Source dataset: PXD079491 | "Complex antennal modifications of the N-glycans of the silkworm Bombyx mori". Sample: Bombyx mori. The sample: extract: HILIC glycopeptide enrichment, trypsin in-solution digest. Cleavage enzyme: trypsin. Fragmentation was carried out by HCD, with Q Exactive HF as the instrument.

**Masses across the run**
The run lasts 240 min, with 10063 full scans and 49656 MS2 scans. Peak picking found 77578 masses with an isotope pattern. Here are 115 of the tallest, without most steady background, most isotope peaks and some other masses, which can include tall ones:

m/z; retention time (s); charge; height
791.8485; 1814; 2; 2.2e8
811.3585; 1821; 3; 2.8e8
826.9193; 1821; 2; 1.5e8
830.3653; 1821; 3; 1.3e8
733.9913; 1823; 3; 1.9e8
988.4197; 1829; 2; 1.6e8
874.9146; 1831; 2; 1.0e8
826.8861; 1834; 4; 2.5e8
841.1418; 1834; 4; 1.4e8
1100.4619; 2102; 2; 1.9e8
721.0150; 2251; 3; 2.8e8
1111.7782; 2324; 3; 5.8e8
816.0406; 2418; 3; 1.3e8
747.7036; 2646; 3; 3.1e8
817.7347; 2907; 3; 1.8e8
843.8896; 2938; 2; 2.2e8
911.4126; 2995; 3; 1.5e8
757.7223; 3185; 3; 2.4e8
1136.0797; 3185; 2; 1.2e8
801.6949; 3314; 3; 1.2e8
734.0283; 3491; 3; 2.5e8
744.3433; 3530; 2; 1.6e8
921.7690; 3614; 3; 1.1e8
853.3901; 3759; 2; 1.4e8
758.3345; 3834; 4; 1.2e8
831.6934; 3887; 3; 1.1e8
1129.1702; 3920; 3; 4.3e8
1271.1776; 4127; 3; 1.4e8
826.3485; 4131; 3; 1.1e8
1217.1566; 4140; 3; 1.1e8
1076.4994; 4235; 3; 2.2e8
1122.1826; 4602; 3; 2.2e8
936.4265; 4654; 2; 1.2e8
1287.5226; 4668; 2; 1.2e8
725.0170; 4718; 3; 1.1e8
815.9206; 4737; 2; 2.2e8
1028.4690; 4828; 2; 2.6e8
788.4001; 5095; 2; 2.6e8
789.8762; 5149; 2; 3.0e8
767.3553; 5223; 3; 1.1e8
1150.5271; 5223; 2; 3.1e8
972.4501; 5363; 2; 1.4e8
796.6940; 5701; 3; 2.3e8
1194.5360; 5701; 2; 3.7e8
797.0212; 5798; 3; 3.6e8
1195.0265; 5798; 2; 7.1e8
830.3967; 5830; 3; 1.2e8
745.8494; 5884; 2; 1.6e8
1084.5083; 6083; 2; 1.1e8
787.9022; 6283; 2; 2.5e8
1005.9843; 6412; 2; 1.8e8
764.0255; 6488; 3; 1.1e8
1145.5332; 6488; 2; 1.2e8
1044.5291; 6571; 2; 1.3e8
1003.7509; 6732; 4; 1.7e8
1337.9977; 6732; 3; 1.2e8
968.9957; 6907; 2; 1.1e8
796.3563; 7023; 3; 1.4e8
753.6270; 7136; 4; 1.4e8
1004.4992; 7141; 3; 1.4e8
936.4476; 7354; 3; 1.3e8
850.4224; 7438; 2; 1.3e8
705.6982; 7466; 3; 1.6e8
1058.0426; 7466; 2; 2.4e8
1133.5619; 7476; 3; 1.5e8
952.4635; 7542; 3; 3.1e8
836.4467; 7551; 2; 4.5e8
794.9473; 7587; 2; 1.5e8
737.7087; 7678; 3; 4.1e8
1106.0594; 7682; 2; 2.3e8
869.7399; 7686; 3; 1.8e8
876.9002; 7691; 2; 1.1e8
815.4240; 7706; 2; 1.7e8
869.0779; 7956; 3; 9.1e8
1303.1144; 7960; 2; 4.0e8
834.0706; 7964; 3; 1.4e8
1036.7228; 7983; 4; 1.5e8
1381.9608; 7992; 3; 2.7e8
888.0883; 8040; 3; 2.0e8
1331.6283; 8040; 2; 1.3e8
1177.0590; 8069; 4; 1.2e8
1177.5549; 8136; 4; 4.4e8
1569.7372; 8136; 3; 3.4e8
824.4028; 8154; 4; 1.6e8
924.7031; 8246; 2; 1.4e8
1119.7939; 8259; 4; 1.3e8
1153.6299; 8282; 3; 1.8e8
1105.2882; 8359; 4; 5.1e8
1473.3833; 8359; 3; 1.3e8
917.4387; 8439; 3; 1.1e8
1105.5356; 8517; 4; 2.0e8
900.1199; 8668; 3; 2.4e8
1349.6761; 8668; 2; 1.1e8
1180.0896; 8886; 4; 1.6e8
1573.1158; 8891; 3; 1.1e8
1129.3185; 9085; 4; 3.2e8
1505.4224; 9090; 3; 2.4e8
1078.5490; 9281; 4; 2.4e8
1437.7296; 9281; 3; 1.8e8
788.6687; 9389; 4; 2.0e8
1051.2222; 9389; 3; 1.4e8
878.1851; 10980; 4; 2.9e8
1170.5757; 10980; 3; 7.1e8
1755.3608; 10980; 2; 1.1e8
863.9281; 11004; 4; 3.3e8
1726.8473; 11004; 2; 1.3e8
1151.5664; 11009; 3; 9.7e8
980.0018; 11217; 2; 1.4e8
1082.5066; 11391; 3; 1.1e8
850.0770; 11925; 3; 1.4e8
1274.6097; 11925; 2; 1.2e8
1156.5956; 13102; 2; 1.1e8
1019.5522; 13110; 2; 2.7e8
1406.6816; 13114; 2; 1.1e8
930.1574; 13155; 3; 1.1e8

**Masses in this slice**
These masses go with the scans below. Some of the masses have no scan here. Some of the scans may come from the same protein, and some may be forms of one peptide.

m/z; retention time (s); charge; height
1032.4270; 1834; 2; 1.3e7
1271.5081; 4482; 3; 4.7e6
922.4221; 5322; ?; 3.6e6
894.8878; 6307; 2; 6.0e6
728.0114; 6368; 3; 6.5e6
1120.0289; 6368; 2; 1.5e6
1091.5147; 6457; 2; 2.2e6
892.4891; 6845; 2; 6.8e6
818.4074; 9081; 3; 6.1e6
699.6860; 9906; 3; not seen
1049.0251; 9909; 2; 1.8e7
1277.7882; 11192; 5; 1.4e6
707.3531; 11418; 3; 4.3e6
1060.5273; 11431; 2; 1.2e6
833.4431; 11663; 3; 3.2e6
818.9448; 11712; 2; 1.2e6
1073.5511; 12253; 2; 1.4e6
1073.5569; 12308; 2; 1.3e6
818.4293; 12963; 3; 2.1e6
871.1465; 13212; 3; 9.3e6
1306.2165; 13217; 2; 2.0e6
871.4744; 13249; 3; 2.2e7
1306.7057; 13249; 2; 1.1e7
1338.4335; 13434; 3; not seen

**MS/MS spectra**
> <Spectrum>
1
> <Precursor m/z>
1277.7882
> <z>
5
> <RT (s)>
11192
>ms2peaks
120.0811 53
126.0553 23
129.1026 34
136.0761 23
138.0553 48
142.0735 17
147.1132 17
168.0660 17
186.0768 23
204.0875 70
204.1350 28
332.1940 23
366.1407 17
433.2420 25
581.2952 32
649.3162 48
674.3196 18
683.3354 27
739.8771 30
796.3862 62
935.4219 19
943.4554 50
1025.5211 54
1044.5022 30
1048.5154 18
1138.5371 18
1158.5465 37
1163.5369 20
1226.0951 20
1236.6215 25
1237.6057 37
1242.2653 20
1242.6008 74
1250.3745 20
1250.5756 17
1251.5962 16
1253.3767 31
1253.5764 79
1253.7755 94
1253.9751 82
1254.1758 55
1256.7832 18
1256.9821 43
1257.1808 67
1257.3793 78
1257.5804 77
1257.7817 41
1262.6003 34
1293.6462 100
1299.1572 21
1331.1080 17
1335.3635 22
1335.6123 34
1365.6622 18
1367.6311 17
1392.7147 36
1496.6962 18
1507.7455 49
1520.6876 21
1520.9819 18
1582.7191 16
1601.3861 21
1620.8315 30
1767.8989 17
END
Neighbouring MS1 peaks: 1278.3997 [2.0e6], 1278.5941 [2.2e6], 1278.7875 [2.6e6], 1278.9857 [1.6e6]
Match: none found

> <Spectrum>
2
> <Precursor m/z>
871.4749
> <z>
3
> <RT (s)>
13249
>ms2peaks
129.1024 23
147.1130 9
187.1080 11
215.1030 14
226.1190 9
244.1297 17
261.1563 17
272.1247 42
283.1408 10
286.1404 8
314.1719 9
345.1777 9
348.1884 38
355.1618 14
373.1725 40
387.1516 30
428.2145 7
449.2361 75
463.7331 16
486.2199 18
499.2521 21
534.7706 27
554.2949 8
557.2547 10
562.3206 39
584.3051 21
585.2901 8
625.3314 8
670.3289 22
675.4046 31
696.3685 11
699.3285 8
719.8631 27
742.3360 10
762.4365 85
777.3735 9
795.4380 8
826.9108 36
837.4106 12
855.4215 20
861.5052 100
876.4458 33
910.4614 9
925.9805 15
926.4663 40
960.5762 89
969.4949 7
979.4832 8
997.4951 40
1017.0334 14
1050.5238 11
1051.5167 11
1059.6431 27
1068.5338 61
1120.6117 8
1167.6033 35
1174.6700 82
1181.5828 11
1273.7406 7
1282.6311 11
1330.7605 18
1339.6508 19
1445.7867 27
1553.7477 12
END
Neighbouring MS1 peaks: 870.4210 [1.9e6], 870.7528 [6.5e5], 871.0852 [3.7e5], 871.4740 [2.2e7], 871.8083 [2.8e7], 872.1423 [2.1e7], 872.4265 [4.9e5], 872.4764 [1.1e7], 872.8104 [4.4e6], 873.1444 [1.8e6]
Match: N[Deamidated]GVTPANSIAAAVDGVDVVVSILTSNK
Probability correct: 0.95
Annotated peaks: y8 (861.5052) | y9 (960.5762) | y7 (762.4365) | y11 (1174.6700) | y4 (449.2361) | b12 (1068.5338) | b3 (272.1247) | b11 (997.4951) | b4 (373.1725) | b10 (926.4663) | y5 (562.3206) | y3 (348.1884) | b13 (1167.6033) | y6 (675.4046) | int. DGVD (387.1516) | y14 (1445.7867) | y10 (1059.6431) | y1-H2O (129.1024) | b9 (855.4215) | b15 (1339.6508) | y13 (1330.7605) | y2 (261.1563) | a3 (244.1297) | int. VD (215.1030) | b4-H2O (355.1618) | b9-H2O (837.4106) | b17 (1553.7477) | b14 (1282.6311) | int. VS (187.1080) | b12-NH3 (1051.5167) | b12-H2O (1050.5238) | int. PAN (283.1408) | b8 (742.3360) | a4 (345.1777) | y1 (147.1130) | int. VDV (314.1719) | y23++ (1120.6117) | b11-H2O (979.4832) | int. PANSIA (554.2949) | int. AVD (286.1404) | y12 (1273.7406)

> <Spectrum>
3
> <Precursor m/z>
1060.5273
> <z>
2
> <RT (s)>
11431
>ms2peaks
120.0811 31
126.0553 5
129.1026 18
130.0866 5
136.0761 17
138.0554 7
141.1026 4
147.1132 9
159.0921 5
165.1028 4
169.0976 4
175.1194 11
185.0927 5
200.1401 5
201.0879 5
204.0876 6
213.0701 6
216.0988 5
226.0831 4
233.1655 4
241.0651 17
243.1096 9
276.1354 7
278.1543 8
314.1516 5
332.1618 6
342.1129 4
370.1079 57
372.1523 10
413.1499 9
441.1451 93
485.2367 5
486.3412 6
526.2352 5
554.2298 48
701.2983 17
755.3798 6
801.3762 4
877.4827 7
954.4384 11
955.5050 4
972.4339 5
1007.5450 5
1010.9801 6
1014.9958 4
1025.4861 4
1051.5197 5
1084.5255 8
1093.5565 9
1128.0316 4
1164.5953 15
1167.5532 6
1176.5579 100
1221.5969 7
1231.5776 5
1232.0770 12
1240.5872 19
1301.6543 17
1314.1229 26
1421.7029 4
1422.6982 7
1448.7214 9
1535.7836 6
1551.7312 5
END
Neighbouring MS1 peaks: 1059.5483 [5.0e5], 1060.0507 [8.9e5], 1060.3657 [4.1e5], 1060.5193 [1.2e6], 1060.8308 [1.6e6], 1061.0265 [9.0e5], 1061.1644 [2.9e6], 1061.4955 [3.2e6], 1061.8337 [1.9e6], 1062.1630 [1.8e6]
Match: NTIDDLFHATDFEDVIVR
Probability correct: 0.90
Annotated peaks: imm. F (120.0811) | y11 (1301.6543) | y10 (1164.5953) | y1 (175.1194) | y9 (1093.5565) | y12 (1448.7214) | y7 (877.4827) | y4 (486.3412) | p-H2O++ (1051.5197) | b2 (216.0988) | b7-H2O (801.3762)

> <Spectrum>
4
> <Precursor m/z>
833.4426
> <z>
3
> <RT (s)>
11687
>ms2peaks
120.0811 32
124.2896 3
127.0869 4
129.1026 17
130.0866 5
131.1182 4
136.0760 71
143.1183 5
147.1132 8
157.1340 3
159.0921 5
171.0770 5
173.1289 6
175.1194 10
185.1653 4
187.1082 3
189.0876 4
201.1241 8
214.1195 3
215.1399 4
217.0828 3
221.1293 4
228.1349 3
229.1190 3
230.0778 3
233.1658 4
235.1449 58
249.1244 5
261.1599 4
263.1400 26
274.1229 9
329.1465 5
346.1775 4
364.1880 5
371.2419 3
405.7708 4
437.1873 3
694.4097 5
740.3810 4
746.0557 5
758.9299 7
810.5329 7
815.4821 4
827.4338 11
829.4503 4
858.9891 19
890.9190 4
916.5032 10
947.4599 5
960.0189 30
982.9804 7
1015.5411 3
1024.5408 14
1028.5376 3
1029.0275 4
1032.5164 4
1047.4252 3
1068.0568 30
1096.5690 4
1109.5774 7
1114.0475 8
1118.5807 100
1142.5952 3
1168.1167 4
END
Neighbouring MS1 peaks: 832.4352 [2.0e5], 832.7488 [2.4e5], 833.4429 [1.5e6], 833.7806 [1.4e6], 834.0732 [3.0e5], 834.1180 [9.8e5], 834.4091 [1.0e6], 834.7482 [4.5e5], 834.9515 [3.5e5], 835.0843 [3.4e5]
Match: YVTSESDSIEFTITDLIGRPVR
Probability correct: 0.99
Annotated peaks: y20++ (1118.5807) | imm. Y (136.0760) | a2 (235.1449) | imm. F (120.0811) | y19++ (1068.0568) | y17++ (960.0189) | b2 (263.1400) | y15++ (858.9891) | y18++ (1024.5408) | p-H2O+++ (827.4338) | y1 (175.1194) | y16++ (916.5032) | int. VT (201.1241) | y13++ (758.9299) | y7 (810.5329) | y20-H2O++ (1109.5774) | int. VT-CO (173.1289) | b3 (364.1880) | y12++ (694.4097) | int. FT (249.1244) | y20+++ (746.0557) | int. TS-H2O (171.0770) | int. FT-CO (221.1293) | int. TI (215.1399) | y21++ (1168.1167) | int. TS (189.0876) | b3-H2O (346.1775) | y7++ (405.7708) | y18-H2O++ (1015.5411) | y3 (371.2419) | int. DL (229.1190) | int. SE (217.0828)

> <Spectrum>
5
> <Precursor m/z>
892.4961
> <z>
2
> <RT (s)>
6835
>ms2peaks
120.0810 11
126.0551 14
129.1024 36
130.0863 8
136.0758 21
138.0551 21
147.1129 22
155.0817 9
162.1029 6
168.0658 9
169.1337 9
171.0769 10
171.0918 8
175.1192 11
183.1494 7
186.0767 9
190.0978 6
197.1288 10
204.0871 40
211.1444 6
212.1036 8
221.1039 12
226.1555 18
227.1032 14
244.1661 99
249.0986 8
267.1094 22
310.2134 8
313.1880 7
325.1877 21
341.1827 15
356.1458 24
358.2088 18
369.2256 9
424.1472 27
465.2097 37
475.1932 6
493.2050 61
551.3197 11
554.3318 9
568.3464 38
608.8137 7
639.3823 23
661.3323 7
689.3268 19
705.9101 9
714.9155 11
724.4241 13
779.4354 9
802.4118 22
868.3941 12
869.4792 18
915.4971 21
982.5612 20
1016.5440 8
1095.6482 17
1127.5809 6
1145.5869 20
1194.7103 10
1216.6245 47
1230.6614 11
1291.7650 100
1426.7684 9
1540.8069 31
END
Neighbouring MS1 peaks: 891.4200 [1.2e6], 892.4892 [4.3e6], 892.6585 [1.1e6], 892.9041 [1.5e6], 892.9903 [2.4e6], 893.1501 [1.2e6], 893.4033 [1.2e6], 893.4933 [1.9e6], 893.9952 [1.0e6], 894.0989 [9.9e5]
Match: KGSLLIDSSTIDPNVPK
Probability correct: 0.40
Runners-up: KGSLLIDSSTIDPVNPK (confidence 0.15)
Two adjacent residues could be the other way round.
Annotated peaks under the best match: y2 (244.1661) | y1-H2O (129.1024) | y1 (147.1129) | y2-H2O (226.1555) | b12 (1230.6614) | y5 (554.3318) | y1-NH3 (130.0863)

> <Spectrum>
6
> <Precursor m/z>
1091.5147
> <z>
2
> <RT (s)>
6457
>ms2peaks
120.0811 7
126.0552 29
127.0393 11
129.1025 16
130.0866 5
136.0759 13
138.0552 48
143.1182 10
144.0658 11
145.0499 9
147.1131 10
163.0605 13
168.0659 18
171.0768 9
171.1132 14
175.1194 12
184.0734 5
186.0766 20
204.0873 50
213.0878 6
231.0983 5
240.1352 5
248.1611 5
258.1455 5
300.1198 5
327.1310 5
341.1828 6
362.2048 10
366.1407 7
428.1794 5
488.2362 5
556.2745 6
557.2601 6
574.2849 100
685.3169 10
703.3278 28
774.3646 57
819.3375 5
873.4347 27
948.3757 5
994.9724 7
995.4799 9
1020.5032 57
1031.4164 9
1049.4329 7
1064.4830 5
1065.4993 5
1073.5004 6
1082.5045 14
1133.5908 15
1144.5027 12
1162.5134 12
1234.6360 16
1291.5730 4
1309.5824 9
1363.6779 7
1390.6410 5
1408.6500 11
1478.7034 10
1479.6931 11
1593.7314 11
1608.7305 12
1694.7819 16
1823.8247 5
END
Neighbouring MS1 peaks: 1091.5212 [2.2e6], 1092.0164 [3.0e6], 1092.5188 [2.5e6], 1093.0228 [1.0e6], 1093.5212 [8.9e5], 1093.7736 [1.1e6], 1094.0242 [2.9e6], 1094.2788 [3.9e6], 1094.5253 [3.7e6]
Match: VASTETDDETIFVAEPDNTK
Probability correct: 0.99
Annotated peaks: y5 (574.2849) | y9 (1020.5032) | y7 (774.3646) | y6 (703.3278) | y8 (873.4347) | y15 (1694.7819) | y1-H2O (129.1025) | y11 (1234.6360) | y10 (1133.5908) | b2 (171.1132) | p-H2O++ (1082.5045) | b15 (1608.7305) | b11-H2O (1144.5027) | b11 (1162.5134) | b13 (1408.6500) | b14 (1479.6931) | y14 (1593.7314) | y6-H2O (685.3169) | y3 (362.2048) | y1 (147.1131) | a2 (143.1182) | y13 (1478.7034) | b12 (1309.5824) | b10-H2O (1031.4164) | y12 (1363.6779) | imm. F (120.0811) | b10 (1049.4329) | y5-NH3 (557.2601) | int. PD (213.0878) | y5-H2O (556.2745) | b4-H2O (341.1828) | b3 (258.1455) | int. TE (231.0983) | y1-NH3 (130.0866) | b5 (488.2362) | b13-H2O (1390.6410) | y2 (248.1611) | int. PDNT (428.1794) | y16 (1823.8247) | b9 (948.3757) | b3-H2O (240.1352) | int. PDN (327.1310) | b8 (819.3375) | b12-H2O (1291.5730)

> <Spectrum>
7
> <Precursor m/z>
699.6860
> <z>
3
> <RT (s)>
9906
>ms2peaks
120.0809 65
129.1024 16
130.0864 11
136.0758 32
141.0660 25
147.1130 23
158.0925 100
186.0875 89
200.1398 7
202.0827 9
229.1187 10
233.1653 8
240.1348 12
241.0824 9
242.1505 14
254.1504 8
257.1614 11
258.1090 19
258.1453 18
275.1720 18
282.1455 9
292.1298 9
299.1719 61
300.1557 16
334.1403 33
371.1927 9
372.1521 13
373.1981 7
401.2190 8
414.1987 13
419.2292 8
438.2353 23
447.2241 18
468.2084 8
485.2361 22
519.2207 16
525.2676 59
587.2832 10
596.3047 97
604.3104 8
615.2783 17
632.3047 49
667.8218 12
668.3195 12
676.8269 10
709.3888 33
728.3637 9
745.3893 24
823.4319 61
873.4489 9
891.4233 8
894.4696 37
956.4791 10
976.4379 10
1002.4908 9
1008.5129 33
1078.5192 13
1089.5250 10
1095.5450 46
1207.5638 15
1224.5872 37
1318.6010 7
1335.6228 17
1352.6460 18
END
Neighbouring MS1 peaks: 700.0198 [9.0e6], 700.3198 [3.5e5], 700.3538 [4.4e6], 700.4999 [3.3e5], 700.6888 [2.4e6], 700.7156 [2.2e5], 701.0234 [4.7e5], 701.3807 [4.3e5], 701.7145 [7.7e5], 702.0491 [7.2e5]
Match: NAIDAFIQESNANIASYQK
Probability correct: 0.99
Annotated peaks: a2 (158.0925) | y5 (596.3047) | b2 (186.0875) | imm. F (120.0809) | b3 (299.1719) | y7 (823.4319) | y4 (525.2676) | b6 (632.3047) | y10 (1095.5450) | y11 (1224.5872) | y8 (894.4696) | y6 (709.3888) | y9 (1008.5129) | int. DAF (334.1403) | imm. Y (136.0758) | b7 (745.3893) | y1 (147.1130) | y3 (438.2353) | b5 (485.2361) | int. QE (258.1090) | y2-NH3 (258.1453) | int. IDAF (447.2241) | y2 (275.1720) | y12 (1352.6460) | y12-NH3 (1335.6228) | b6-NH3 (615.2783) | int. AID (300.1557) | y1-H2O (129.1024) | y11-NH3 (1207.5638) | int. IQ (242.1505) | y10-NH3 (1078.5192) | b4 (414.1987) | y12-NH3++ (668.3195) | y12-H2O++ (667.8218) | y2-H2O (257.1614) | y1-NH3 (130.0864) | y12++ (676.8269) | b10 (1089.5250) | int. ID (229.1187) | y17++ (956.4791) | b8 (873.4489) | b3-NH3 (282.1455) | int. SN (202.0827) | int. YQ (292.1298) | b9 (1002.4908) | b7-NH3 (728.3637) | int. IQE (371.1927) | y16-NH3++ (891.4233) | a6 (604.3104) | b5-NH3 (468.2084)

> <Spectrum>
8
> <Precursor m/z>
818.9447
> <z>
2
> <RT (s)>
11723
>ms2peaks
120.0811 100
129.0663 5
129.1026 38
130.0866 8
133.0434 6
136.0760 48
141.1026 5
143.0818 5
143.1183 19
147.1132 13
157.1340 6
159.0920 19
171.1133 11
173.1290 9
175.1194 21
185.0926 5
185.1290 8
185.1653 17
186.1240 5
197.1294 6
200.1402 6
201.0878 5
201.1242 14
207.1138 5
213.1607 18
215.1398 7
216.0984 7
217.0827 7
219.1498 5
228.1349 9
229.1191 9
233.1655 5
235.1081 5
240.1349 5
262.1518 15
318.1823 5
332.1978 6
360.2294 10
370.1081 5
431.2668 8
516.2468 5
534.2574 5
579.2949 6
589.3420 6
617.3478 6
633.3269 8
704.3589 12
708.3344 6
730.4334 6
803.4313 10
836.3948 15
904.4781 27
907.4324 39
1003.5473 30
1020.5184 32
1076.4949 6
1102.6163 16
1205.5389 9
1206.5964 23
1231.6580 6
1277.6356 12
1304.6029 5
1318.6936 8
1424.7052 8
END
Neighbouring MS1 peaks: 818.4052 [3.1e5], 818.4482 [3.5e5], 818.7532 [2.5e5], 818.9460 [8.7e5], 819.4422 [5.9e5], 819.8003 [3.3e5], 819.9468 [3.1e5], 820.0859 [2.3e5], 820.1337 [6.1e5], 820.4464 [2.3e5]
Match: VLFAWIAQETTAMR
Probability correct: 0.99
Annotated peaks: imm. F (120.0811) | y8 (907.4324) | y9 (1020.5184) | y10 (1206.5964) | y1 (175.1194) | imm. W (159.0920) | b2 (213.1607) | a2 (185.1653) | y7 (836.3948) | y11 (1277.6356) | b3 (360.2294) | y12 (1424.7052) | int. IA (185.1290) | b4 (431.2668) | y6 (708.3344) | b5 (617.3478) | int. IA-CO (157.1340) | int. LFA (332.1978) | y5 (579.2949) | b6 (730.4334)

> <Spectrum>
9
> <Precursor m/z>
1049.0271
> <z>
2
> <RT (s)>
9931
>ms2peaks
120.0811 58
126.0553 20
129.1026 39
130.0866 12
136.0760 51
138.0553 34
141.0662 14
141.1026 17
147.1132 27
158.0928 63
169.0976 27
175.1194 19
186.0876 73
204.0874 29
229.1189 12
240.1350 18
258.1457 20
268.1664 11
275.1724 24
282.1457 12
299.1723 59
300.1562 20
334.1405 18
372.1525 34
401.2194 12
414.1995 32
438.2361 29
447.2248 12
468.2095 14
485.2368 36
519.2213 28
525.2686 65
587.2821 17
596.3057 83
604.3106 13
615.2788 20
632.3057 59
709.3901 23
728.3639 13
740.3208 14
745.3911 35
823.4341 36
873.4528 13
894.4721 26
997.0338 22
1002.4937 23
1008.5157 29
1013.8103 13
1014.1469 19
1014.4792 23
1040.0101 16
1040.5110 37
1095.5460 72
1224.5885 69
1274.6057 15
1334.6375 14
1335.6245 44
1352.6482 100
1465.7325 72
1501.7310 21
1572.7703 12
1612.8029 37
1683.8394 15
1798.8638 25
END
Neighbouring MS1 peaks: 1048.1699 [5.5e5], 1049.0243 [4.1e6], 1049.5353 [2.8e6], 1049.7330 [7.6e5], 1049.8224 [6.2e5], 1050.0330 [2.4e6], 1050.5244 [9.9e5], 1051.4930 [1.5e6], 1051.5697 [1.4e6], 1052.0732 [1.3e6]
The same neutral mass as scan 7, in a different charge state and at about the same time. Shared peaks include that scan's y5, y6, y7, y8, y9, y10, y11 and y12.
Match: NAIDAFIQESNANIASYQK
Probability correct: 0.99
Annotated peaks: y12 (1352.6482) | y5 (596.3057) | b2 (186.0876) | y13 (1465.7325) | y10 (1095.5460) | y11 (1224.5885) | y4 (525.2686) | a2 (158.0928) | b6 (632.3057) | b3 (299.1723) | imm. F (120.0811) | imm. Y (136.0760) | y12-NH3 (1335.6245) | y1-H2O (129.1026) | y14 (1612.8029) | p-NH3++ (1040.5110) | b5 (485.2368) | y7 (823.4341) | b7 (745.3911) | b4 (414.1995) | y3 (438.2361) | y9 (1008.5157) | y1 (147.1132) | y8 (894.4721) | y16 (1798.8638) | y2 (275.1724) | b9 (1002.4937) | y6 (709.3901) | b14 (1501.7310) | y2-NH3 (258.1457) | int. AID (300.1562) | b6-NH3 (615.2788) | int. DAF (334.1405) | p-H2O++ (1040.0101) | b12 (1274.6057) | y15 (1683.8394) | b5-NH3 (468.2095) | y12-H2O (1334.6375) | a6 (604.3106) | b8 (873.4528) | b7-NH3 (728.3639) | y1-NH3 (130.0866) | int. IDAF (447.2248) | b15 (1572.7703) | int. ID (229.1189) | b3-NH3 (282.1457)

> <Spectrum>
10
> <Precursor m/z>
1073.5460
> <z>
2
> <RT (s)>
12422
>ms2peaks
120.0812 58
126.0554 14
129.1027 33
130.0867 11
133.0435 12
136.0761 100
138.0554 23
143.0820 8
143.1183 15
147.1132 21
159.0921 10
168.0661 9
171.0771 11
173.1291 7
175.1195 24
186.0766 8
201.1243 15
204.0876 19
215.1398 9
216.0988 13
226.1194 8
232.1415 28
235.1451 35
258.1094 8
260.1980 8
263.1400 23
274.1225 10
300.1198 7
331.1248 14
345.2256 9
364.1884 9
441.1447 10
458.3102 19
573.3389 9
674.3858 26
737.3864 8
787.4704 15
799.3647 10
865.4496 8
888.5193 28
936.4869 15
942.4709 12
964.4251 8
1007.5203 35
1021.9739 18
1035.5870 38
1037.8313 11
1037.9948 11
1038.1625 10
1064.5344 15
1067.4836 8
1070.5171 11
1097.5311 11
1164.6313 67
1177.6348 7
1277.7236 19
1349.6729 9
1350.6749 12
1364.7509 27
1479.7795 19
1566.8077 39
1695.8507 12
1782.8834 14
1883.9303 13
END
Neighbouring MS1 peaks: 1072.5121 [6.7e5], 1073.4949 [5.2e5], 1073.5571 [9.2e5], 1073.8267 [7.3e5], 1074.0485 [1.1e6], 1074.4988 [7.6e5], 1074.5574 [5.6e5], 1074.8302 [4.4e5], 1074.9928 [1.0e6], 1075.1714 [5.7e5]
Against scan 4, the neutral mass is about 352.23 Da lighter. Recurring here: scan 4's b2, b3 and y1. Moved by the same mass, divided by the ion's charge: that scan's y7 to 458.3102 (y4 here), y20++ to 942.4709 (y17++ here).
Match: YVTSESDSIEFTITDLIGR
Probability correct: 0.99
Annotated peaks: imm. Y (136.0761) | y10 (1164.6313) | imm. F (120.0812) | y14 (1566.8077) | y9 (1035.5870) | a2 (235.1451) | y2 (232.1415) | y8 (888.5193) | y12 (1364.7509) | y6 (674.3858) | y1 (175.1195) | b2 (263.1400) | y11 (1277.7236) | y13 (1479.7795) | y4 (458.3102) | int. VT (201.1243) | y7 (787.4704) | p-H2O++ (1064.5344) | y16 (1782.8834) | y17 (1883.9303) | y15 (1695.8507) | y17++ (942.4709) | int. TI (215.1398) | y3 (345.2256) | y5 (573.3389) | b3 (364.1884) | b9-H2O (964.4251) | int. VT-CO (173.1291)

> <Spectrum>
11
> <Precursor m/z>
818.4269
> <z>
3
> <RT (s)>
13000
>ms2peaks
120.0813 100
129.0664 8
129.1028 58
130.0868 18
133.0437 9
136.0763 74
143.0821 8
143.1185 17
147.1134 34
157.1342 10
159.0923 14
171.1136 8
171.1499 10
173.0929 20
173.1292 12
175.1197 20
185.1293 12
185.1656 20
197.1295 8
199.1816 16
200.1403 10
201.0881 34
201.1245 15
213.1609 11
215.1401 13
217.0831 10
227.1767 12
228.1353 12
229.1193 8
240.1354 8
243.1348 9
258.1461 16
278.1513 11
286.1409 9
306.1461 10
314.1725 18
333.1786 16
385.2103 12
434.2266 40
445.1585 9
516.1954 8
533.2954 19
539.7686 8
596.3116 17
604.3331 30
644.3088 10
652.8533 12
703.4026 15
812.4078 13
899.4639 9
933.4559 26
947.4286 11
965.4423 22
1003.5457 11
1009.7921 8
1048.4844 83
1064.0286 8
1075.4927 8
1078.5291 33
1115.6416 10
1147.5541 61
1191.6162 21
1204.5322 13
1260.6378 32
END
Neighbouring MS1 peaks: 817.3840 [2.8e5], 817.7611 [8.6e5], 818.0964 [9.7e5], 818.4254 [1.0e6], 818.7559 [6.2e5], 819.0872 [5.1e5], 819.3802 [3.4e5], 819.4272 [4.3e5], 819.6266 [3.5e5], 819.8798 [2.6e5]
Match: MSEIYSHQSFQTDEALNILVK
Probability correct: 0.60
Runners-up: VTDTTIRHSRHSLDAMLFSHK picked at isotope +1 (confidence 0.15)
Different peptides fit this precursor.
Annotated peaks under the best match: imm. F (120.0813) | imm. Y (136.0763) | y1-H2O (129.1028) | y1 (147.1134) | y1-NH3 (130.0868) | p-H2O+++ (812.4078) | y10 (1115.6416)

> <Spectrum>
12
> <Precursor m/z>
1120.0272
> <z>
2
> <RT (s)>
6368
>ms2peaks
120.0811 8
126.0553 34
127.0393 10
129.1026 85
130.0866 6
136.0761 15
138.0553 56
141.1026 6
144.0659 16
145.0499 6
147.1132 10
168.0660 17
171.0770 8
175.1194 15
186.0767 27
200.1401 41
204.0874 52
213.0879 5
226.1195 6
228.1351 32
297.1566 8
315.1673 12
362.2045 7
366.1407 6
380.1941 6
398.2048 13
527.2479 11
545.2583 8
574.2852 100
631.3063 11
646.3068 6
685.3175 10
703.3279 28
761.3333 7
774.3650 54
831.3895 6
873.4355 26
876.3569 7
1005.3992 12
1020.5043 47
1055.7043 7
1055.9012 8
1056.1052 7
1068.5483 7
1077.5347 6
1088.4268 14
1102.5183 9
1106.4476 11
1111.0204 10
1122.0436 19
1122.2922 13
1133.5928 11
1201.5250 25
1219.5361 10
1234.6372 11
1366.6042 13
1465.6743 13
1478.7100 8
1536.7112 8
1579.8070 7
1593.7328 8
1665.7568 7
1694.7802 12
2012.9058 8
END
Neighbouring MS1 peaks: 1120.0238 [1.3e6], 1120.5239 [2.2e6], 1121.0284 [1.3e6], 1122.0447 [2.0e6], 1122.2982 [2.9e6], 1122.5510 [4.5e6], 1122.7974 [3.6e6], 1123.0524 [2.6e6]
Relative to scan 6, the neutral mass is about 57.03 Da heavier. Recurring here: scan 6's y7, y8, y9, y10, y11, y13, y14 and y15. Shifted by that mass: that scan's b2 to 228.1351, b3 to 315.1673, b5 to 545.2583, b8 to 876.3569, b9 to 1005.3992.
Match: [Carbamidomethyl]-VASTETDDETIFVAEPDNTK
Probability correct: 0.55
Annotated peaks: y5 (574.2852) | a1 (129.1026) | y7 (774.3650) | y9 (1020.5043) | a2 (200.1401) | b2 (228.1351) | y6 (703.3279) | y8 (873.4355) | b11-H2O (1201.5250) | b13 (1465.6743) | b4-H2O (398.2048) | b12 (1366.6042) | y15 (1694.7802) | b3 (315.1673) | b9 (1005.3992) | y10 (1133.5928) | b10 (1106.4476) | y11 (1234.6372) | b5-H2O (527.2479) | p-H2O++ (1111.0204) | y1 (147.1132) | y6-H2O (685.3175) | b11 (1219.5361) | b5 (545.2583) | y14 (1593.7328) | b3-H2O (297.1566) | y13 (1478.7100) | imm. F (120.0811) | b14 (1536.7112) | b15 (1665.7568) | y3 (362.2045) | b8 (876.3569) | b7 (761.3333) | y1-NH3 (130.0866) | b6 (646.3068) | int. PD (213.0879)

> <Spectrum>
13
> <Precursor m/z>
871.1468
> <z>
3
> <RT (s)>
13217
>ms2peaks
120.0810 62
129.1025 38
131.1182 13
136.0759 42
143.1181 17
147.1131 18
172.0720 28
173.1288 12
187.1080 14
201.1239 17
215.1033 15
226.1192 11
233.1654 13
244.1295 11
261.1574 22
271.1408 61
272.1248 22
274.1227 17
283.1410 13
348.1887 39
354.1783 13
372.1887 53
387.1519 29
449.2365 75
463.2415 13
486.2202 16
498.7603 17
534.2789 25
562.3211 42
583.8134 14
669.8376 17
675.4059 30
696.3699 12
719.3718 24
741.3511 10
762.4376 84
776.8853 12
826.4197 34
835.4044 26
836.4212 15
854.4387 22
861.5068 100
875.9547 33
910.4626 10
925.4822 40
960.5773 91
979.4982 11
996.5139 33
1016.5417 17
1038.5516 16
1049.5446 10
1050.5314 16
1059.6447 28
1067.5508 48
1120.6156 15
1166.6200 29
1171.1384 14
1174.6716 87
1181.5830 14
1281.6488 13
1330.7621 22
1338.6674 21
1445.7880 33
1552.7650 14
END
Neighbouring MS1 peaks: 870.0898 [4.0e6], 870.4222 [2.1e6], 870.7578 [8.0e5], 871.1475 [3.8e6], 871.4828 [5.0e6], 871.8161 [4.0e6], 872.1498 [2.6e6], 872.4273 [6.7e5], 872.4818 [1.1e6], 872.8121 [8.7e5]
Compared with scan 2, the neutral mass is about 0.98 Da lighter. Recurring here: that scan's y7, y8, y9, y10, y11, y13, y14 and y23++. Shifted by that mass: scan 2's b3 to 271.1408, b4 to 372.1887, b8 to 741.3511, b9 to 854.4387, b10 to 925.4822.
Match: NGVTPANSIAAAVDGVDVVVSILTSNK
Probability correct: 0.99
Annotated peaks: y8 (861.5068) | y9 (960.5773) | y11 (1174.6716) | y7 (762.4376) | y4 (449.2365) | b3 (271.1408) | b4 (372.1887) | b12 (1067.5508) | y5 (562.3211) | b10 (925.4822) | y3 (348.1887) | y1-H2O (129.1025) | y14 (1445.7880) | b11 (996.5139) | y6 (675.4059) | b13 (1166.6200) | int. DGVD (387.1519) | y10 (1059.6447) | b2 (172.0720) | y2 (261.1574) | int. VDG (272.1248) | b9 (854.4387) | y13 (1330.7621) | b15 (1338.6674) | y1 (147.1131) | int. VT (201.1239) | b12-NH3 (1050.5314) | y23++ (1120.6156) | int. VD (215.1033) | b9-H2O (836.4212) | y24++ (1171.1384) | b17 (1552.7650) | int. VS (187.1080) | int. PAN (283.1410) | b14 (1281.6488) | b4-H2O (354.1783) | int. VT-CO (173.1288) | y2-NH3 (244.1295) | b8 (741.3511) | b12-H2O (1049.5446)

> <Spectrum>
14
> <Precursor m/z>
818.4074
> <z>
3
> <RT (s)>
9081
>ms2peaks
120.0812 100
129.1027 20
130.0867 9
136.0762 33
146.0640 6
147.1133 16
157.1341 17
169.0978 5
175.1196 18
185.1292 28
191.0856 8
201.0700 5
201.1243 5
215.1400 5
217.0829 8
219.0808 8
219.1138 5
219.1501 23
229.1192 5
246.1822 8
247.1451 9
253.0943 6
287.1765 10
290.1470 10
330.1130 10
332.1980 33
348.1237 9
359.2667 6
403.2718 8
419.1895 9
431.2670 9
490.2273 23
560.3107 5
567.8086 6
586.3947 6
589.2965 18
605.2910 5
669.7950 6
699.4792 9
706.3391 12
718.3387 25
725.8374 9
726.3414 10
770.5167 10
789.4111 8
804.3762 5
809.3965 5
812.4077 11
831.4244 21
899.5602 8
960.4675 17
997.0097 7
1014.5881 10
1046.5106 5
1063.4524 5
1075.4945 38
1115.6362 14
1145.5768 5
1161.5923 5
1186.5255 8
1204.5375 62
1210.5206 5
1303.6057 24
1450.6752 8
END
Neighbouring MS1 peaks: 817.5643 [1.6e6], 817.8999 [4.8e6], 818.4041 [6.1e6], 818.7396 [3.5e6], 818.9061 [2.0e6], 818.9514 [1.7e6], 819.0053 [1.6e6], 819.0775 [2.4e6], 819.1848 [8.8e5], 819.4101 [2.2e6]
Match: MSEIYSHQSFQTDEALNILVK
Probability correct: 0.99
Annotated peaks: imm. F (120.0812) | imm. Y (136.0762) | y1-H2O (129.1027) | y1 (147.1133) | y10 (1115.6362) | p-H2O+++ (812.4077) | y9 (1014.5881) | y7 (770.5167) | b3-H2O (330.1130) | b3 (348.1237) | y1-NH3 (130.0867) | y6 (699.4792) | y2 (246.1822) | y8 (899.5602) | a2 (191.0856) | b2 (219.0808) | y17++ (997.0097) | y5 (586.3947) | y3 (359.2667) | b11++ (669.7950) | b2-H2O (201.0700) | b9 (1063.4524) | b10 (1210.5206) | y20++ (1161.5923)
Likely interfering peptide: LAFVEDELEVAEDR, charge 2, m/z 817.90; its peaks: y1 (175.1196) | b2 (185.1292) | y2 (290.1470) | b3 (332.1980) | y3 (419.1895) | b4 (431.2670) | y4 (490.2273) | b5 (560.3107) | y5 (589.2965) | y6 (718.3387) | b7 (804.3762) | y7 (831.4244) | y8 (960.4675) | b9 (1046.5106) | y9 (1075.4945) | b10 (1145.5768) | y10 (1204.5375) | y11 (1303.6057) | y12 (1450.6752)

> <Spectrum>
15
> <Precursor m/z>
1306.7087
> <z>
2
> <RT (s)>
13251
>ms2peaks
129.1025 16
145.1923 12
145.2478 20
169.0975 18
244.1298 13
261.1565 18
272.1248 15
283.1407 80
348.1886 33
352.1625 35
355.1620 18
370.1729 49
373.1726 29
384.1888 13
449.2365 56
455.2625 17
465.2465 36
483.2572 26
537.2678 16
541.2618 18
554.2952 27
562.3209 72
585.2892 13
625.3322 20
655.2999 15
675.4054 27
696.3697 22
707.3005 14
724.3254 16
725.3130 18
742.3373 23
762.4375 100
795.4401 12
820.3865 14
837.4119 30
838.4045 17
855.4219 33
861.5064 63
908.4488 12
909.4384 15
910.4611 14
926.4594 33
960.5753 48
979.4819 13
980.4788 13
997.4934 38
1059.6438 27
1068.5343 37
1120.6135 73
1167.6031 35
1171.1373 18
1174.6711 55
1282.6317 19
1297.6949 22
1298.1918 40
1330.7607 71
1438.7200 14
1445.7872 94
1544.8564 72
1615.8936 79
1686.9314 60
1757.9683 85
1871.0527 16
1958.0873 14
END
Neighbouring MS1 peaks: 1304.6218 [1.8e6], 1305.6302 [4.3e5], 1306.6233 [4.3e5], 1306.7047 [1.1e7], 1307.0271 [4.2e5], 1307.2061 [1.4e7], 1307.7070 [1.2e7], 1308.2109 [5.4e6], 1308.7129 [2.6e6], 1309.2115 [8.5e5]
The same neutral mass as scan 2, at another charge and at about the same time. The peaks in common include scan 2's y7, y8, y9, y10, y11, y13, y14 and y23++.
Match: N[Deamidated]GVTPANSIAAAVDGVDVVVSILTSNK
Probability correct: 0.98
Annotated peaks: y7 (762.4375) | y14 (1445.7872) | y18 (1757.9683) | int. PAN (283.1407) | y16 (1615.8936) | y23++ (1120.6135) | y5 (562.3209) | y15 (1544.8564) | y13 (1330.7607) | y8 (861.5064) | y17 (1686.9314) | y4 (449.2365) | y11 (1174.6711) | int. PANS (370.1729) | y9 (960.5753) | p-NH3++ (1298.1918) | b11 (997.4934) | b12 (1068.5343) | b13 (1167.6031) | y3 (348.1886) | b9 (855.4219) | b10 (926.4594) | b9-H2O (837.4119) | b4 (373.1726) | int. PANSIA (554.2952) | y6 (675.4054) | y10 (1059.6438) | int. PANSI (483.2572) | b8 (742.3373) | p-H2O++ (1297.6949) | b14 (1282.6317) | int. PA (169.0975) | y24++ (1171.1373) | y2 (261.1565) | b6 (541.2618) | b8-NH3 (725.3130) | b4-H2O (355.1620) | y1-H2O (129.1025) | y19 (1871.0527) | b8-H2O (724.3254) | b7 (655.2999) | b3 (272.1248) | b10-NH3 (909.4384) | y20 (1958.0873) | b16 (1438.7200) | b11-NH3 (980.4788) | a3 (244.1298) | int. TPAN (384.1888) | b11-H2O (979.4819) | b10-H2O (908.4488)

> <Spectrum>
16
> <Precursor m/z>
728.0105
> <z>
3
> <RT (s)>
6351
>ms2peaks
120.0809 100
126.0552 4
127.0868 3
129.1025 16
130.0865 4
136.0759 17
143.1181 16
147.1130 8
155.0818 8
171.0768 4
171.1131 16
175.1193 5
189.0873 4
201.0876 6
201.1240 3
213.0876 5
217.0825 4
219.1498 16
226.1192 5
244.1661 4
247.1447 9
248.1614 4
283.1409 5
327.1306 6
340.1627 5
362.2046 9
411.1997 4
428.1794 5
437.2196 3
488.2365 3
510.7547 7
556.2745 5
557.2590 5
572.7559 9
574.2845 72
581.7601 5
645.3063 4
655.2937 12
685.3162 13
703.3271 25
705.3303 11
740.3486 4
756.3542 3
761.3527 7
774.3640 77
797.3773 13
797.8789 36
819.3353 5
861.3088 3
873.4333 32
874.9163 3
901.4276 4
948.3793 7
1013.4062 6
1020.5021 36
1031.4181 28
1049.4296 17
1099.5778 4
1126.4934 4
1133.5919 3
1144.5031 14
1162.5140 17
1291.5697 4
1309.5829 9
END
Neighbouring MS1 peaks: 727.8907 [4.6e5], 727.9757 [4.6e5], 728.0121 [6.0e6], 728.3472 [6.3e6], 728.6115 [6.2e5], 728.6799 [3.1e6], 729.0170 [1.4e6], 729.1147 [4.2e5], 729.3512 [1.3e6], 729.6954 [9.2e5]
The same neutral mass as scan 6, in a different charge state, but 2 min earlier. Shared peaks include scan 6's y2, y3, y5, y6, y7, y8, y9 and y10.
Match: VASTETDDETIFVAEPDNTK
Probability correct: 0.99
Annotated peaks: imm. F (120.0809) | y7 (774.3640) | y5 (574.2845) | y9 (1020.5021) | y8 (873.4333) | b10-H2O (1031.4181) | y6 (703.3271) | b11 (1162.5140) | b10 (1049.4296) | b2 (171.1131) | int. FV-CO (219.1498) | a2 (143.1181) | y1-H2O (129.1025) | b11-H2O (1144.5031) | y14++ (797.3773) | y6-H2O (685.3162) | int. FV (247.1447) | b12 (1309.5829) | y3 (362.2046) | y1 (147.1130) | b9 (948.3793) | y9++ (510.7547) | int. PDN (327.1306) | int. AE (201.0876) | y5-NH3 (557.2590) | y5-H2O (556.2745) | b8 (819.3353) | int. PDNT (428.1794) | int. PD (213.0876) | y1-NH3 (130.0865) | b12-H2O (1291.5697) | int. ST-H2O (171.0768) | y2 (248.1614) | int. ST (189.0873) | int. TD (217.0825) | b5 (488.2365) | y8++ (437.2196) | y7-H2O (756.3542) | y10 (1133.5919)

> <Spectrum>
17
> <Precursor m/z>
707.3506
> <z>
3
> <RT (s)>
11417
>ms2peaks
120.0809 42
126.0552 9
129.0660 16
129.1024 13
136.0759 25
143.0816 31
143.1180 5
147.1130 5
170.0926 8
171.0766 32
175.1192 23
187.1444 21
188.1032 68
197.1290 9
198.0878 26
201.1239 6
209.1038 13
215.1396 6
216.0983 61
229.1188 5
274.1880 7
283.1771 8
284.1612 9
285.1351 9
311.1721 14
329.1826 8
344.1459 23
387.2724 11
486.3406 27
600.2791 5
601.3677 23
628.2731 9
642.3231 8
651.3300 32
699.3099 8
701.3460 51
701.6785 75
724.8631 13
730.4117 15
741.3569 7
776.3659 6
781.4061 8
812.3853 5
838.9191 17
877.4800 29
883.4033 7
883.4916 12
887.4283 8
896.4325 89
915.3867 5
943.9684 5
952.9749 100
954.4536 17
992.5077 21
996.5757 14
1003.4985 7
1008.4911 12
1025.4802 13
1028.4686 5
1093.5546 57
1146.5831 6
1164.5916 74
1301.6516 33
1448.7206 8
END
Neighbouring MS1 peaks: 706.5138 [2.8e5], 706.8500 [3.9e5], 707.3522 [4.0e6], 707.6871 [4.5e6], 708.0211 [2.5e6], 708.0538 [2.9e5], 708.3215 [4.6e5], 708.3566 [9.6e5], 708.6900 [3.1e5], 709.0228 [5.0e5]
Same neutral mass as scan 3, in a different charge state and at about the same time. Recurring here: that scan's b2, y1, y4, y7, y9, y10, y11 and y12.
Match: NTIDDLFHATDFEDVIVR
Probability correct: 0.99
Annotated peaks: y16++ (952.9749) | y15++ (896.4325) | p-NH3+++ (701.6785) | y10 (1164.5916) | a2 (188.1032) | b2 (216.0983) | y9 (1093.5546) | p-H2O+++ (701.3460) | imm. F (120.0809) | y11 (1301.6516) | y11++ (651.3300) | y7 (877.4800) | y4 (486.3406) | b2-H2O (198.0878) | y5 (601.3677) | y1 (175.1192) | int. IDD (344.1459) | int. TI-CO (187.1444) | y8 (992.5077) | y14++ (838.9191) | y6 (730.4117) | b3-H2O (311.1721) | int. HA (209.1038) | y12++ (724.8631) | y3 (387.2724) | int. FH (285.1351) | int. TI-H2O (197.1290) | y13++ (781.4061) | b3 (329.1826) | y12 (1448.7206) | y11-H2O++ (642.3231) | y15-H2O++ (887.4283) | y2 (274.1880) | y17++ (1003.4985) | y10-H2O (1146.5831) | int. ID-CO (201.1239) | int. TI (215.1396) | y16-H2O++ (943.9684) | int. ID (229.1188)

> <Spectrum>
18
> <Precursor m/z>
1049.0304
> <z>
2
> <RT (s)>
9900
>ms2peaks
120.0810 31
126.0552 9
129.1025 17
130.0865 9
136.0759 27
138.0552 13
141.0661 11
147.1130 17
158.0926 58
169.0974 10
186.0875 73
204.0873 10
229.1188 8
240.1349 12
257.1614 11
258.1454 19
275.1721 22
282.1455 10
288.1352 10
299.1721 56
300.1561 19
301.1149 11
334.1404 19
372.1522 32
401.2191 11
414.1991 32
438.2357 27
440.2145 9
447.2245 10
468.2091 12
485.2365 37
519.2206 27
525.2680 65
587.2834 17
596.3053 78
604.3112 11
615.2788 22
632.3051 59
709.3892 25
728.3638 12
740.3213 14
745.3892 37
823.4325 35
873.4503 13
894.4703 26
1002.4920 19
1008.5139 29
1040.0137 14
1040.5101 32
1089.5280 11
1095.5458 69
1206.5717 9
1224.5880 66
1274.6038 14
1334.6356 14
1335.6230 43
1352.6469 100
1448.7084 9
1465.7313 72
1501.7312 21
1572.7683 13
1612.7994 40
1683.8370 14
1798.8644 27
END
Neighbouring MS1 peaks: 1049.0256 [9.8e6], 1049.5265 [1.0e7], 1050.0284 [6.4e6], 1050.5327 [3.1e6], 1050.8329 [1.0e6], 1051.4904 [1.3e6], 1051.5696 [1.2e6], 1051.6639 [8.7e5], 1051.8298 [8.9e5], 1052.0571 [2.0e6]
Same precursor as scan 9. The peaks in common include that scan's y9, y10, y11, y12, y13, y14, y15 and y16.
Match: NAIDAFIQESNANIASYQK
Probability correct: 0.99
Annotated peaks: y12 (1352.6469) | y5 (596.3053) | b2 (186.0875) | y13 (1465.7313) | y10 (1095.5458) | y11 (1224.5880) | y4 (525.2680) | b6 (632.3051) | a2 (158.0926) | b3 (299.1721) | y12-NH3 (1335.6230) | y14 (1612.7994) | b7 (745.3892) | b5 (485.2365) | y7 (823.4325) | p-NH3++ (1040.5101) | b4 (414.1991) | imm. F (120.0810) | y9 (1008.5139) | y16 (1798.8644) | y3 (438.2357) | imm. Y (136.0759) | y8 (894.4703) | y6 (709.3892) | y2 (275.1721) | b6-NH3 (615.2788) | b14 (1501.7312) | b9 (1002.4920) | int. DAF (334.1404) | y2-NH3 (258.1454) | int. AID (300.1561) | y1 (147.1130) | y1-H2O (129.1025) | p-H2O++ (1040.0137) | b12 (1274.6038) | y15 (1683.8370) | y12-H2O (1334.6356) | b8 (873.4503) | b15 (1572.7683) | b5-NH3 (468.2091) | b7-NH3 (728.3638) | a6 (604.3112) | y2-H2O (257.1614) | b10 (1089.5280) | int. IDAF (447.2245) | b3-NH3 (282.1455) | y11-H2O (1206.5717) | y1-NH3 (130.0865) | y13-NH3 (1448.7084) | int. ID (229.1188)

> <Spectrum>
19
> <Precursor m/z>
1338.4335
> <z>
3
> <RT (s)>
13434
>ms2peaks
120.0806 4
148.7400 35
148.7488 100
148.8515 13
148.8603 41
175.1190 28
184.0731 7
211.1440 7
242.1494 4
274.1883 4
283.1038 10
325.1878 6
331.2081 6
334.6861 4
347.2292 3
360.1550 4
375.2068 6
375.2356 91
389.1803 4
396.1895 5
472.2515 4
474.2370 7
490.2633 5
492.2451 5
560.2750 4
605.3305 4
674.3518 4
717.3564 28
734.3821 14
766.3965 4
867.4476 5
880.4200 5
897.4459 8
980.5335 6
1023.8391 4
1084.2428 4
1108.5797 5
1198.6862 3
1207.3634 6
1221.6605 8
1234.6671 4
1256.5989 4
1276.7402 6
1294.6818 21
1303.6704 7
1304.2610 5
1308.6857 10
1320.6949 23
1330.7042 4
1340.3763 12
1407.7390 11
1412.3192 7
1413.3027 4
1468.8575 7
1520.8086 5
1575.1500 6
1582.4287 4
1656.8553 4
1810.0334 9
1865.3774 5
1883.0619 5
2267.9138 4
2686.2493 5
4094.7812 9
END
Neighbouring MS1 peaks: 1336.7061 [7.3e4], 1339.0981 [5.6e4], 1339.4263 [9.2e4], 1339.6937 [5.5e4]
Match: NFPLVPSALIFHLALGASLGLYVVLWLQLTMFEAIR
Probability correct: 0.90
Annotated peaks: y1 (175.1190) | y11 (1407.7390) | y10 (1221.6605) | y8 (980.5335) | y9 (1108.5797) | y12 (1520.8086) | y7 (867.4476) | imm. F (120.0806) | y6 (766.3965) | b4 (472.2515)

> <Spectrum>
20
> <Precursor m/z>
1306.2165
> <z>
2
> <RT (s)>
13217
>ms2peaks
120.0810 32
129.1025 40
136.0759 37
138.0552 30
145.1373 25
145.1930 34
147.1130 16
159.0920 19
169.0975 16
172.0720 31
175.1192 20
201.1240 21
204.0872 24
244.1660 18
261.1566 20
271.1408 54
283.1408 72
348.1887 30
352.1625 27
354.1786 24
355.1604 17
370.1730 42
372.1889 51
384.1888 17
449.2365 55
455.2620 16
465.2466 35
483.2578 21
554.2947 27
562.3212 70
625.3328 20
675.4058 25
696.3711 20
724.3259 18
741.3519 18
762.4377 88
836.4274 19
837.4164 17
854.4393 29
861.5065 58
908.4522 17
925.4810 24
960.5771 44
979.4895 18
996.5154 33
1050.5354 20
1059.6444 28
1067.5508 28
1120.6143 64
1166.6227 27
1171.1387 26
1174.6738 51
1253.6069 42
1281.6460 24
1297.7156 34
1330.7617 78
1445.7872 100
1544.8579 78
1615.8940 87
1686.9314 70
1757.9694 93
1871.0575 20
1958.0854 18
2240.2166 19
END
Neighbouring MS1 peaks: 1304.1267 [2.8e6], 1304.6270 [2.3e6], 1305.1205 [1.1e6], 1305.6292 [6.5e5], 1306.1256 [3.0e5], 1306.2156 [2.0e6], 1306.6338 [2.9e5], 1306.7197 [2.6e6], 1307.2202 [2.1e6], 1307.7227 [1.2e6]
The same neutral mass as scan 13, in a different charge state and at about the same time. Recurring here: that scan's y8, y9, y10, y11, y13, y14, y23++ and y24++.
Match: NGVTPANSIAAAVDGVDVVVSILTSNK
Probability correct: 0.99
Annotated peaks: y14 (1445.7872) | y18 (1757.9694) | y7 (762.4377) | y16 (1615.8940) | y15 (1544.8579) | y13 (1330.7617) | int. PAN (283.1408) | y17 (1686.9314) | y5 (562.3212) | y23++ (1120.6143) | y8 (861.5065) | y4 (449.2365) | b3 (271.1408) | y11 (1174.6738) | b4 (372.1889) | y9 (960.5771) | int. PANS (370.1730) | y1-H2O (129.1025) | b11 (996.5154) | b2 (172.0720) | y3 (348.1887) | b9 (854.4393) | b12 (1067.5508) | y10 (1059.6444) | b13 (1166.6227) | int. PANSIA (554.2947) | y24++ (1171.1387) | y6 (675.4058) | b4-H2O (354.1786) | b14 (1281.6460) | b10 (925.4810) | int. VT (201.1240) | int. PANSI (483.2578) | y19 (1871.0575) | y2 (261.1566) | y23 (2240.2166) | b9-H2O (836.4274) | y20 (1958.0854) | b8-NH3 (724.3259) | b11-NH3 (979.4895) | b8 (741.3519) | b10-NH3 (908.4522) | b9-NH3 (837.4164) | int. TPAN (384.1888) | b4-NH3 (355.1604) | y1 (147.1130) | int. PA (169.0975)

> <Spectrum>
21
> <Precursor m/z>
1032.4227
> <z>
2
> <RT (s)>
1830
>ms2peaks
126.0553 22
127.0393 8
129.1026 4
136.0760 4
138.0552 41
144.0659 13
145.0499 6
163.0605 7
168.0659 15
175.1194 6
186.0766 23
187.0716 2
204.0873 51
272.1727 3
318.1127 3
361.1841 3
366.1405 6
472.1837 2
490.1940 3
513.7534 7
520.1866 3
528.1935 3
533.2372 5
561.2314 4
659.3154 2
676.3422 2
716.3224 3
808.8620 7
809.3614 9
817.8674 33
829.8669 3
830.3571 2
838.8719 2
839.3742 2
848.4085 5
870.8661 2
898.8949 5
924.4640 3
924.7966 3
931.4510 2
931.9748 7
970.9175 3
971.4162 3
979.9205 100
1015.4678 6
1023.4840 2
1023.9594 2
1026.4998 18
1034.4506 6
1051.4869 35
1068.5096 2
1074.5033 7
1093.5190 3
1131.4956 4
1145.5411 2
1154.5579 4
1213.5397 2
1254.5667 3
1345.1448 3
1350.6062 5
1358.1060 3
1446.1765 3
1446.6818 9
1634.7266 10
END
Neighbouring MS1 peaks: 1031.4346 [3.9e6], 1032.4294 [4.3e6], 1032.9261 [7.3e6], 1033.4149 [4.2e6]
Match: none found

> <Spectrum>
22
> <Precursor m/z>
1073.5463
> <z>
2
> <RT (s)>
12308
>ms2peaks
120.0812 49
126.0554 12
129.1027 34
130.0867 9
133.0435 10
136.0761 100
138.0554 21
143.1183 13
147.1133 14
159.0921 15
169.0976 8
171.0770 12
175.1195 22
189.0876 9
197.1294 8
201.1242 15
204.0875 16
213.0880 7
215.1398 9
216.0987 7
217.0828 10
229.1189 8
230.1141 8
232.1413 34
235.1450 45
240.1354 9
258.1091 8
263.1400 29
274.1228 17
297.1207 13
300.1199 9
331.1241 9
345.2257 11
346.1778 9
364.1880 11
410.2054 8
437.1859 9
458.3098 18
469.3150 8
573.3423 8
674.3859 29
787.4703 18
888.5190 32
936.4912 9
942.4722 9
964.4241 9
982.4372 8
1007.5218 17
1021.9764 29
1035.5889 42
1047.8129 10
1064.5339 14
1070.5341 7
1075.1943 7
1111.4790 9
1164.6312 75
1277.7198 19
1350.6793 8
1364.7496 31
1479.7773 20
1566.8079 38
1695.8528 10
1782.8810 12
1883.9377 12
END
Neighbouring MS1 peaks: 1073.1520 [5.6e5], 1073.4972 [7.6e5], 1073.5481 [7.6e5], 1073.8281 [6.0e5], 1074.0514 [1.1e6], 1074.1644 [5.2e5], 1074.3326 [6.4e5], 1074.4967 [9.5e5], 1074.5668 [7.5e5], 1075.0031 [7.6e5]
Same precursor as scan 10, but 2 min earlier. The peaks in common include that scan's y11, y12, y13, y14, y15, y16, y17 and y17++.
Match: YVTSESDSIEFTITDLIGR
Probability correct: 0.99
Annotated peaks: imm. Y (136.0761) | y10 (1164.6312) | imm. F (120.0812) | a2 (235.1450) | y9 (1035.5889) | y14 (1566.8079) | y2 (232.1413) | y8 (888.5190) | y12 (1364.7496) | y6 (674.3859) | b2 (263.1400) | y1 (175.1195) | y13 (1479.7773) | y11 (1277.7198) | y7 (787.4703) | y4 (458.3098) | int. VT (201.1242) | p-H2O++ (1064.5339) | y16 (1782.8810) | int. TS-H2O (171.0770) | y17 (1883.9377) | y3 (345.2257) | b3 (364.1880) | y15 (1695.8528) | int. SE (217.0828) | y17++ (942.4722) | b3-H2O (346.1778) | int. TI (215.1398) | b10 (1111.4790) | int. TS (189.0876) | b9-H2O (964.4241) | b9 (982.4372) | int. TI-H2O (197.1294) | y5 (573.3423) | int. DL (229.1189)

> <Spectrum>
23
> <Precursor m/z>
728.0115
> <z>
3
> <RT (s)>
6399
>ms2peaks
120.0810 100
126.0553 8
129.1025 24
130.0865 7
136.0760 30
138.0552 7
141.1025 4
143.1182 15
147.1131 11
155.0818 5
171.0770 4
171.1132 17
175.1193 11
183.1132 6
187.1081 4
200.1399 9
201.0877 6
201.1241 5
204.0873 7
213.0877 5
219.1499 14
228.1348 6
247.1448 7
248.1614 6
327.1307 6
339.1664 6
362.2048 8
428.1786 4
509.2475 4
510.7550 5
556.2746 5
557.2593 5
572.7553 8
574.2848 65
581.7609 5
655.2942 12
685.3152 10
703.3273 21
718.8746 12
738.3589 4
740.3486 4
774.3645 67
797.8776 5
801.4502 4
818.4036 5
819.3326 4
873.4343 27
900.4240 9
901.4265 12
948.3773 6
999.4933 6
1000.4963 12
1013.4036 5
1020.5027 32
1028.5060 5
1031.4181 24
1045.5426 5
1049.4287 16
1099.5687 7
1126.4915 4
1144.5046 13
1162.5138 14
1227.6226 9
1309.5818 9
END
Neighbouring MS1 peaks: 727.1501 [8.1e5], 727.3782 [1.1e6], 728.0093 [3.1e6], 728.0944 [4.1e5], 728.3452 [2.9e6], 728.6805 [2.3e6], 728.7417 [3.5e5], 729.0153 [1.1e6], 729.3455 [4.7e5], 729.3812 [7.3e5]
The same neutral mass as scan 6, in a different charge state. Shared peaks include that scan's y1, y2, y3, y5, y6, y7, y8 and y9.
Match: VASTETDDETIFVAEPDNTK
Probability correct: 0.99
Annotated peaks: imm. F (120.0810) | y7 (774.3645) | y5 (574.2848) | y9 (1020.5027) | y8 (873.4343) | b10-H2O (1031.4181) | y1-H2O (129.1025) | y6 (703.3273) | b2 (171.1132) | b10 (1049.4287) | a2 (143.1182) | int. FV-CO (219.1499) | b11 (1162.5138) | b11-H2O (1144.5046) | y1 (147.1131) | y6-H2O (685.3152) | b12 (1309.5818) | y3 (362.2048) | int. FV (247.1448) | y1-NH3 (130.0865) | y2 (248.1614) | b9 (948.3773) | int. AE (201.0877) | int. PDN (327.1307) | int. PD (213.0877) | y5-NH3 (557.2593) | y9++ (510.7550) | y5-H2O (556.2746) | int. PDNT (428.1786) | b8 (819.3326)

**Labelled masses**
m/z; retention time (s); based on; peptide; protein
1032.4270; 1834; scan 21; unassigned; -
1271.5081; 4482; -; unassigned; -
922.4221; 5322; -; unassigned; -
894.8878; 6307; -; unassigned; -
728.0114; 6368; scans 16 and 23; VASTETDDETIFVAEPDNTK; Dolichyl-diphosphooligosaccharide--protein glycosyltransferase subunit 2 (A0A8R2AKK8)
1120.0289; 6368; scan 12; [Carbamidomethyl]-VASTETDDETIFVAEPDNTK (uncertain); Dolichyl-diphosphooligosaccharide--protein glycosyltransferase subunit 2 (A0A8R2AKK8), if the peptide is right
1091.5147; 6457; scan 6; VASTETDDETIFVAEPDNTK; Dolichyl-diphosphooligosaccharide--protein glycosyltransferase subunit 2 (A0A8R2AKK8)
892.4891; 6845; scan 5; KGSLLIDSSTIDPNVPK (only a guess); Hibadh, if the peptide is right
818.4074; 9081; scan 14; MSEIYSHQSFQTDEALNILVK; Neurochondrin-like protein (A0A8R1WEC6)
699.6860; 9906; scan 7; NAIDAFIQESNANIASYQK; ATP synthase subunit d, mitochondrial (Q1HPP3)
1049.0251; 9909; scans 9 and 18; NAIDAFIQESNANIASYQK; ATP synthase subunit d, mitochondrial (Q1HPP3)
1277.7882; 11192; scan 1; unassigned; -
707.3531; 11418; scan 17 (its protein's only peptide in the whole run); NTIDDLFHATDFEDVIVR; Bacterial surface antigen (D15) domain-containing protein (A0A8R2AJZ2) (rests on one peptide)
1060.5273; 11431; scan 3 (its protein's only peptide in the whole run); NTIDDLFHATDFEDVIVR; Bacterial surface antigen (D15) domain-containing protein (A0A8R2AJZ2) (rests on one peptide)
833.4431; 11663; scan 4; YVTSESDSIEFTITDLIGRPVR; Dolichyl-diphosphooligosaccharide--protein glycosyltransferase subunit 2 (A0A8R2AKK8)
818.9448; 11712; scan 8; VLFAWIAQETTAMR; Neurochondrin-like protein (A0A8R1WEC6)
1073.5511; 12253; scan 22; YVTSESDSIEFTITDLIGR; Dolichyl-diphosphooligosaccharide--protein glycosyltransferase subunit 2 (A0A8R2AKK8)
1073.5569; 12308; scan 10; YVTSESDSIEFTITDLIGR; Dolichyl-diphosphooligosaccharide--protein glycosyltransferase subunit 2 (A0A8R2AKK8)
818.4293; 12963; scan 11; MSEIYSHQSFQTDEALNILVK (uncertain); Neurochondrin-like protein (A0A8R1WEC6), if the peptide is right
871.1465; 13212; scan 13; NGVTPANSIAAAVDGVDVVVSILTSNK; Hibadh
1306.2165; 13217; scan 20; NGVTPANSIAAAVDGVDVVVSILTSNK; Hibadh
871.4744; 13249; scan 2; N[Deamidated]GVTPANSIAAAVDGVDVVVSILTSNK; Hibadh
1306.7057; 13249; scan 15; N[Deamidated]GVTPANSIAAAVDGVDVVVSILTSNK; Hibadh
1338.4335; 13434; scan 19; NFPLVPSALIFHLALGASLGLYVVLWLQLTMFEAIR; Dolichyl-diphosphooligosaccharide--protein glycosyltransferase subunit 2 (A0A8R2AKK8)

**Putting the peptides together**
- Scans 4, 6, 10, 16, 19, 22 and 23: 4 peptides of Dolichyl-diphosphooligosaccharide--protein glycosyltransferase subunit 2 (A0A8R2AKK8). These scans cover residues 273-294, 429-448 and 562-597 of its 624 residues. Scan 12 may belong here too.
- Scans 8 and 14: 2 peptides of Neurochondrin-like protein (A0A8R1WEC6). These scans cover residues 153-173 and 388-401 of its 737 residues. Scan 11 may belong here too.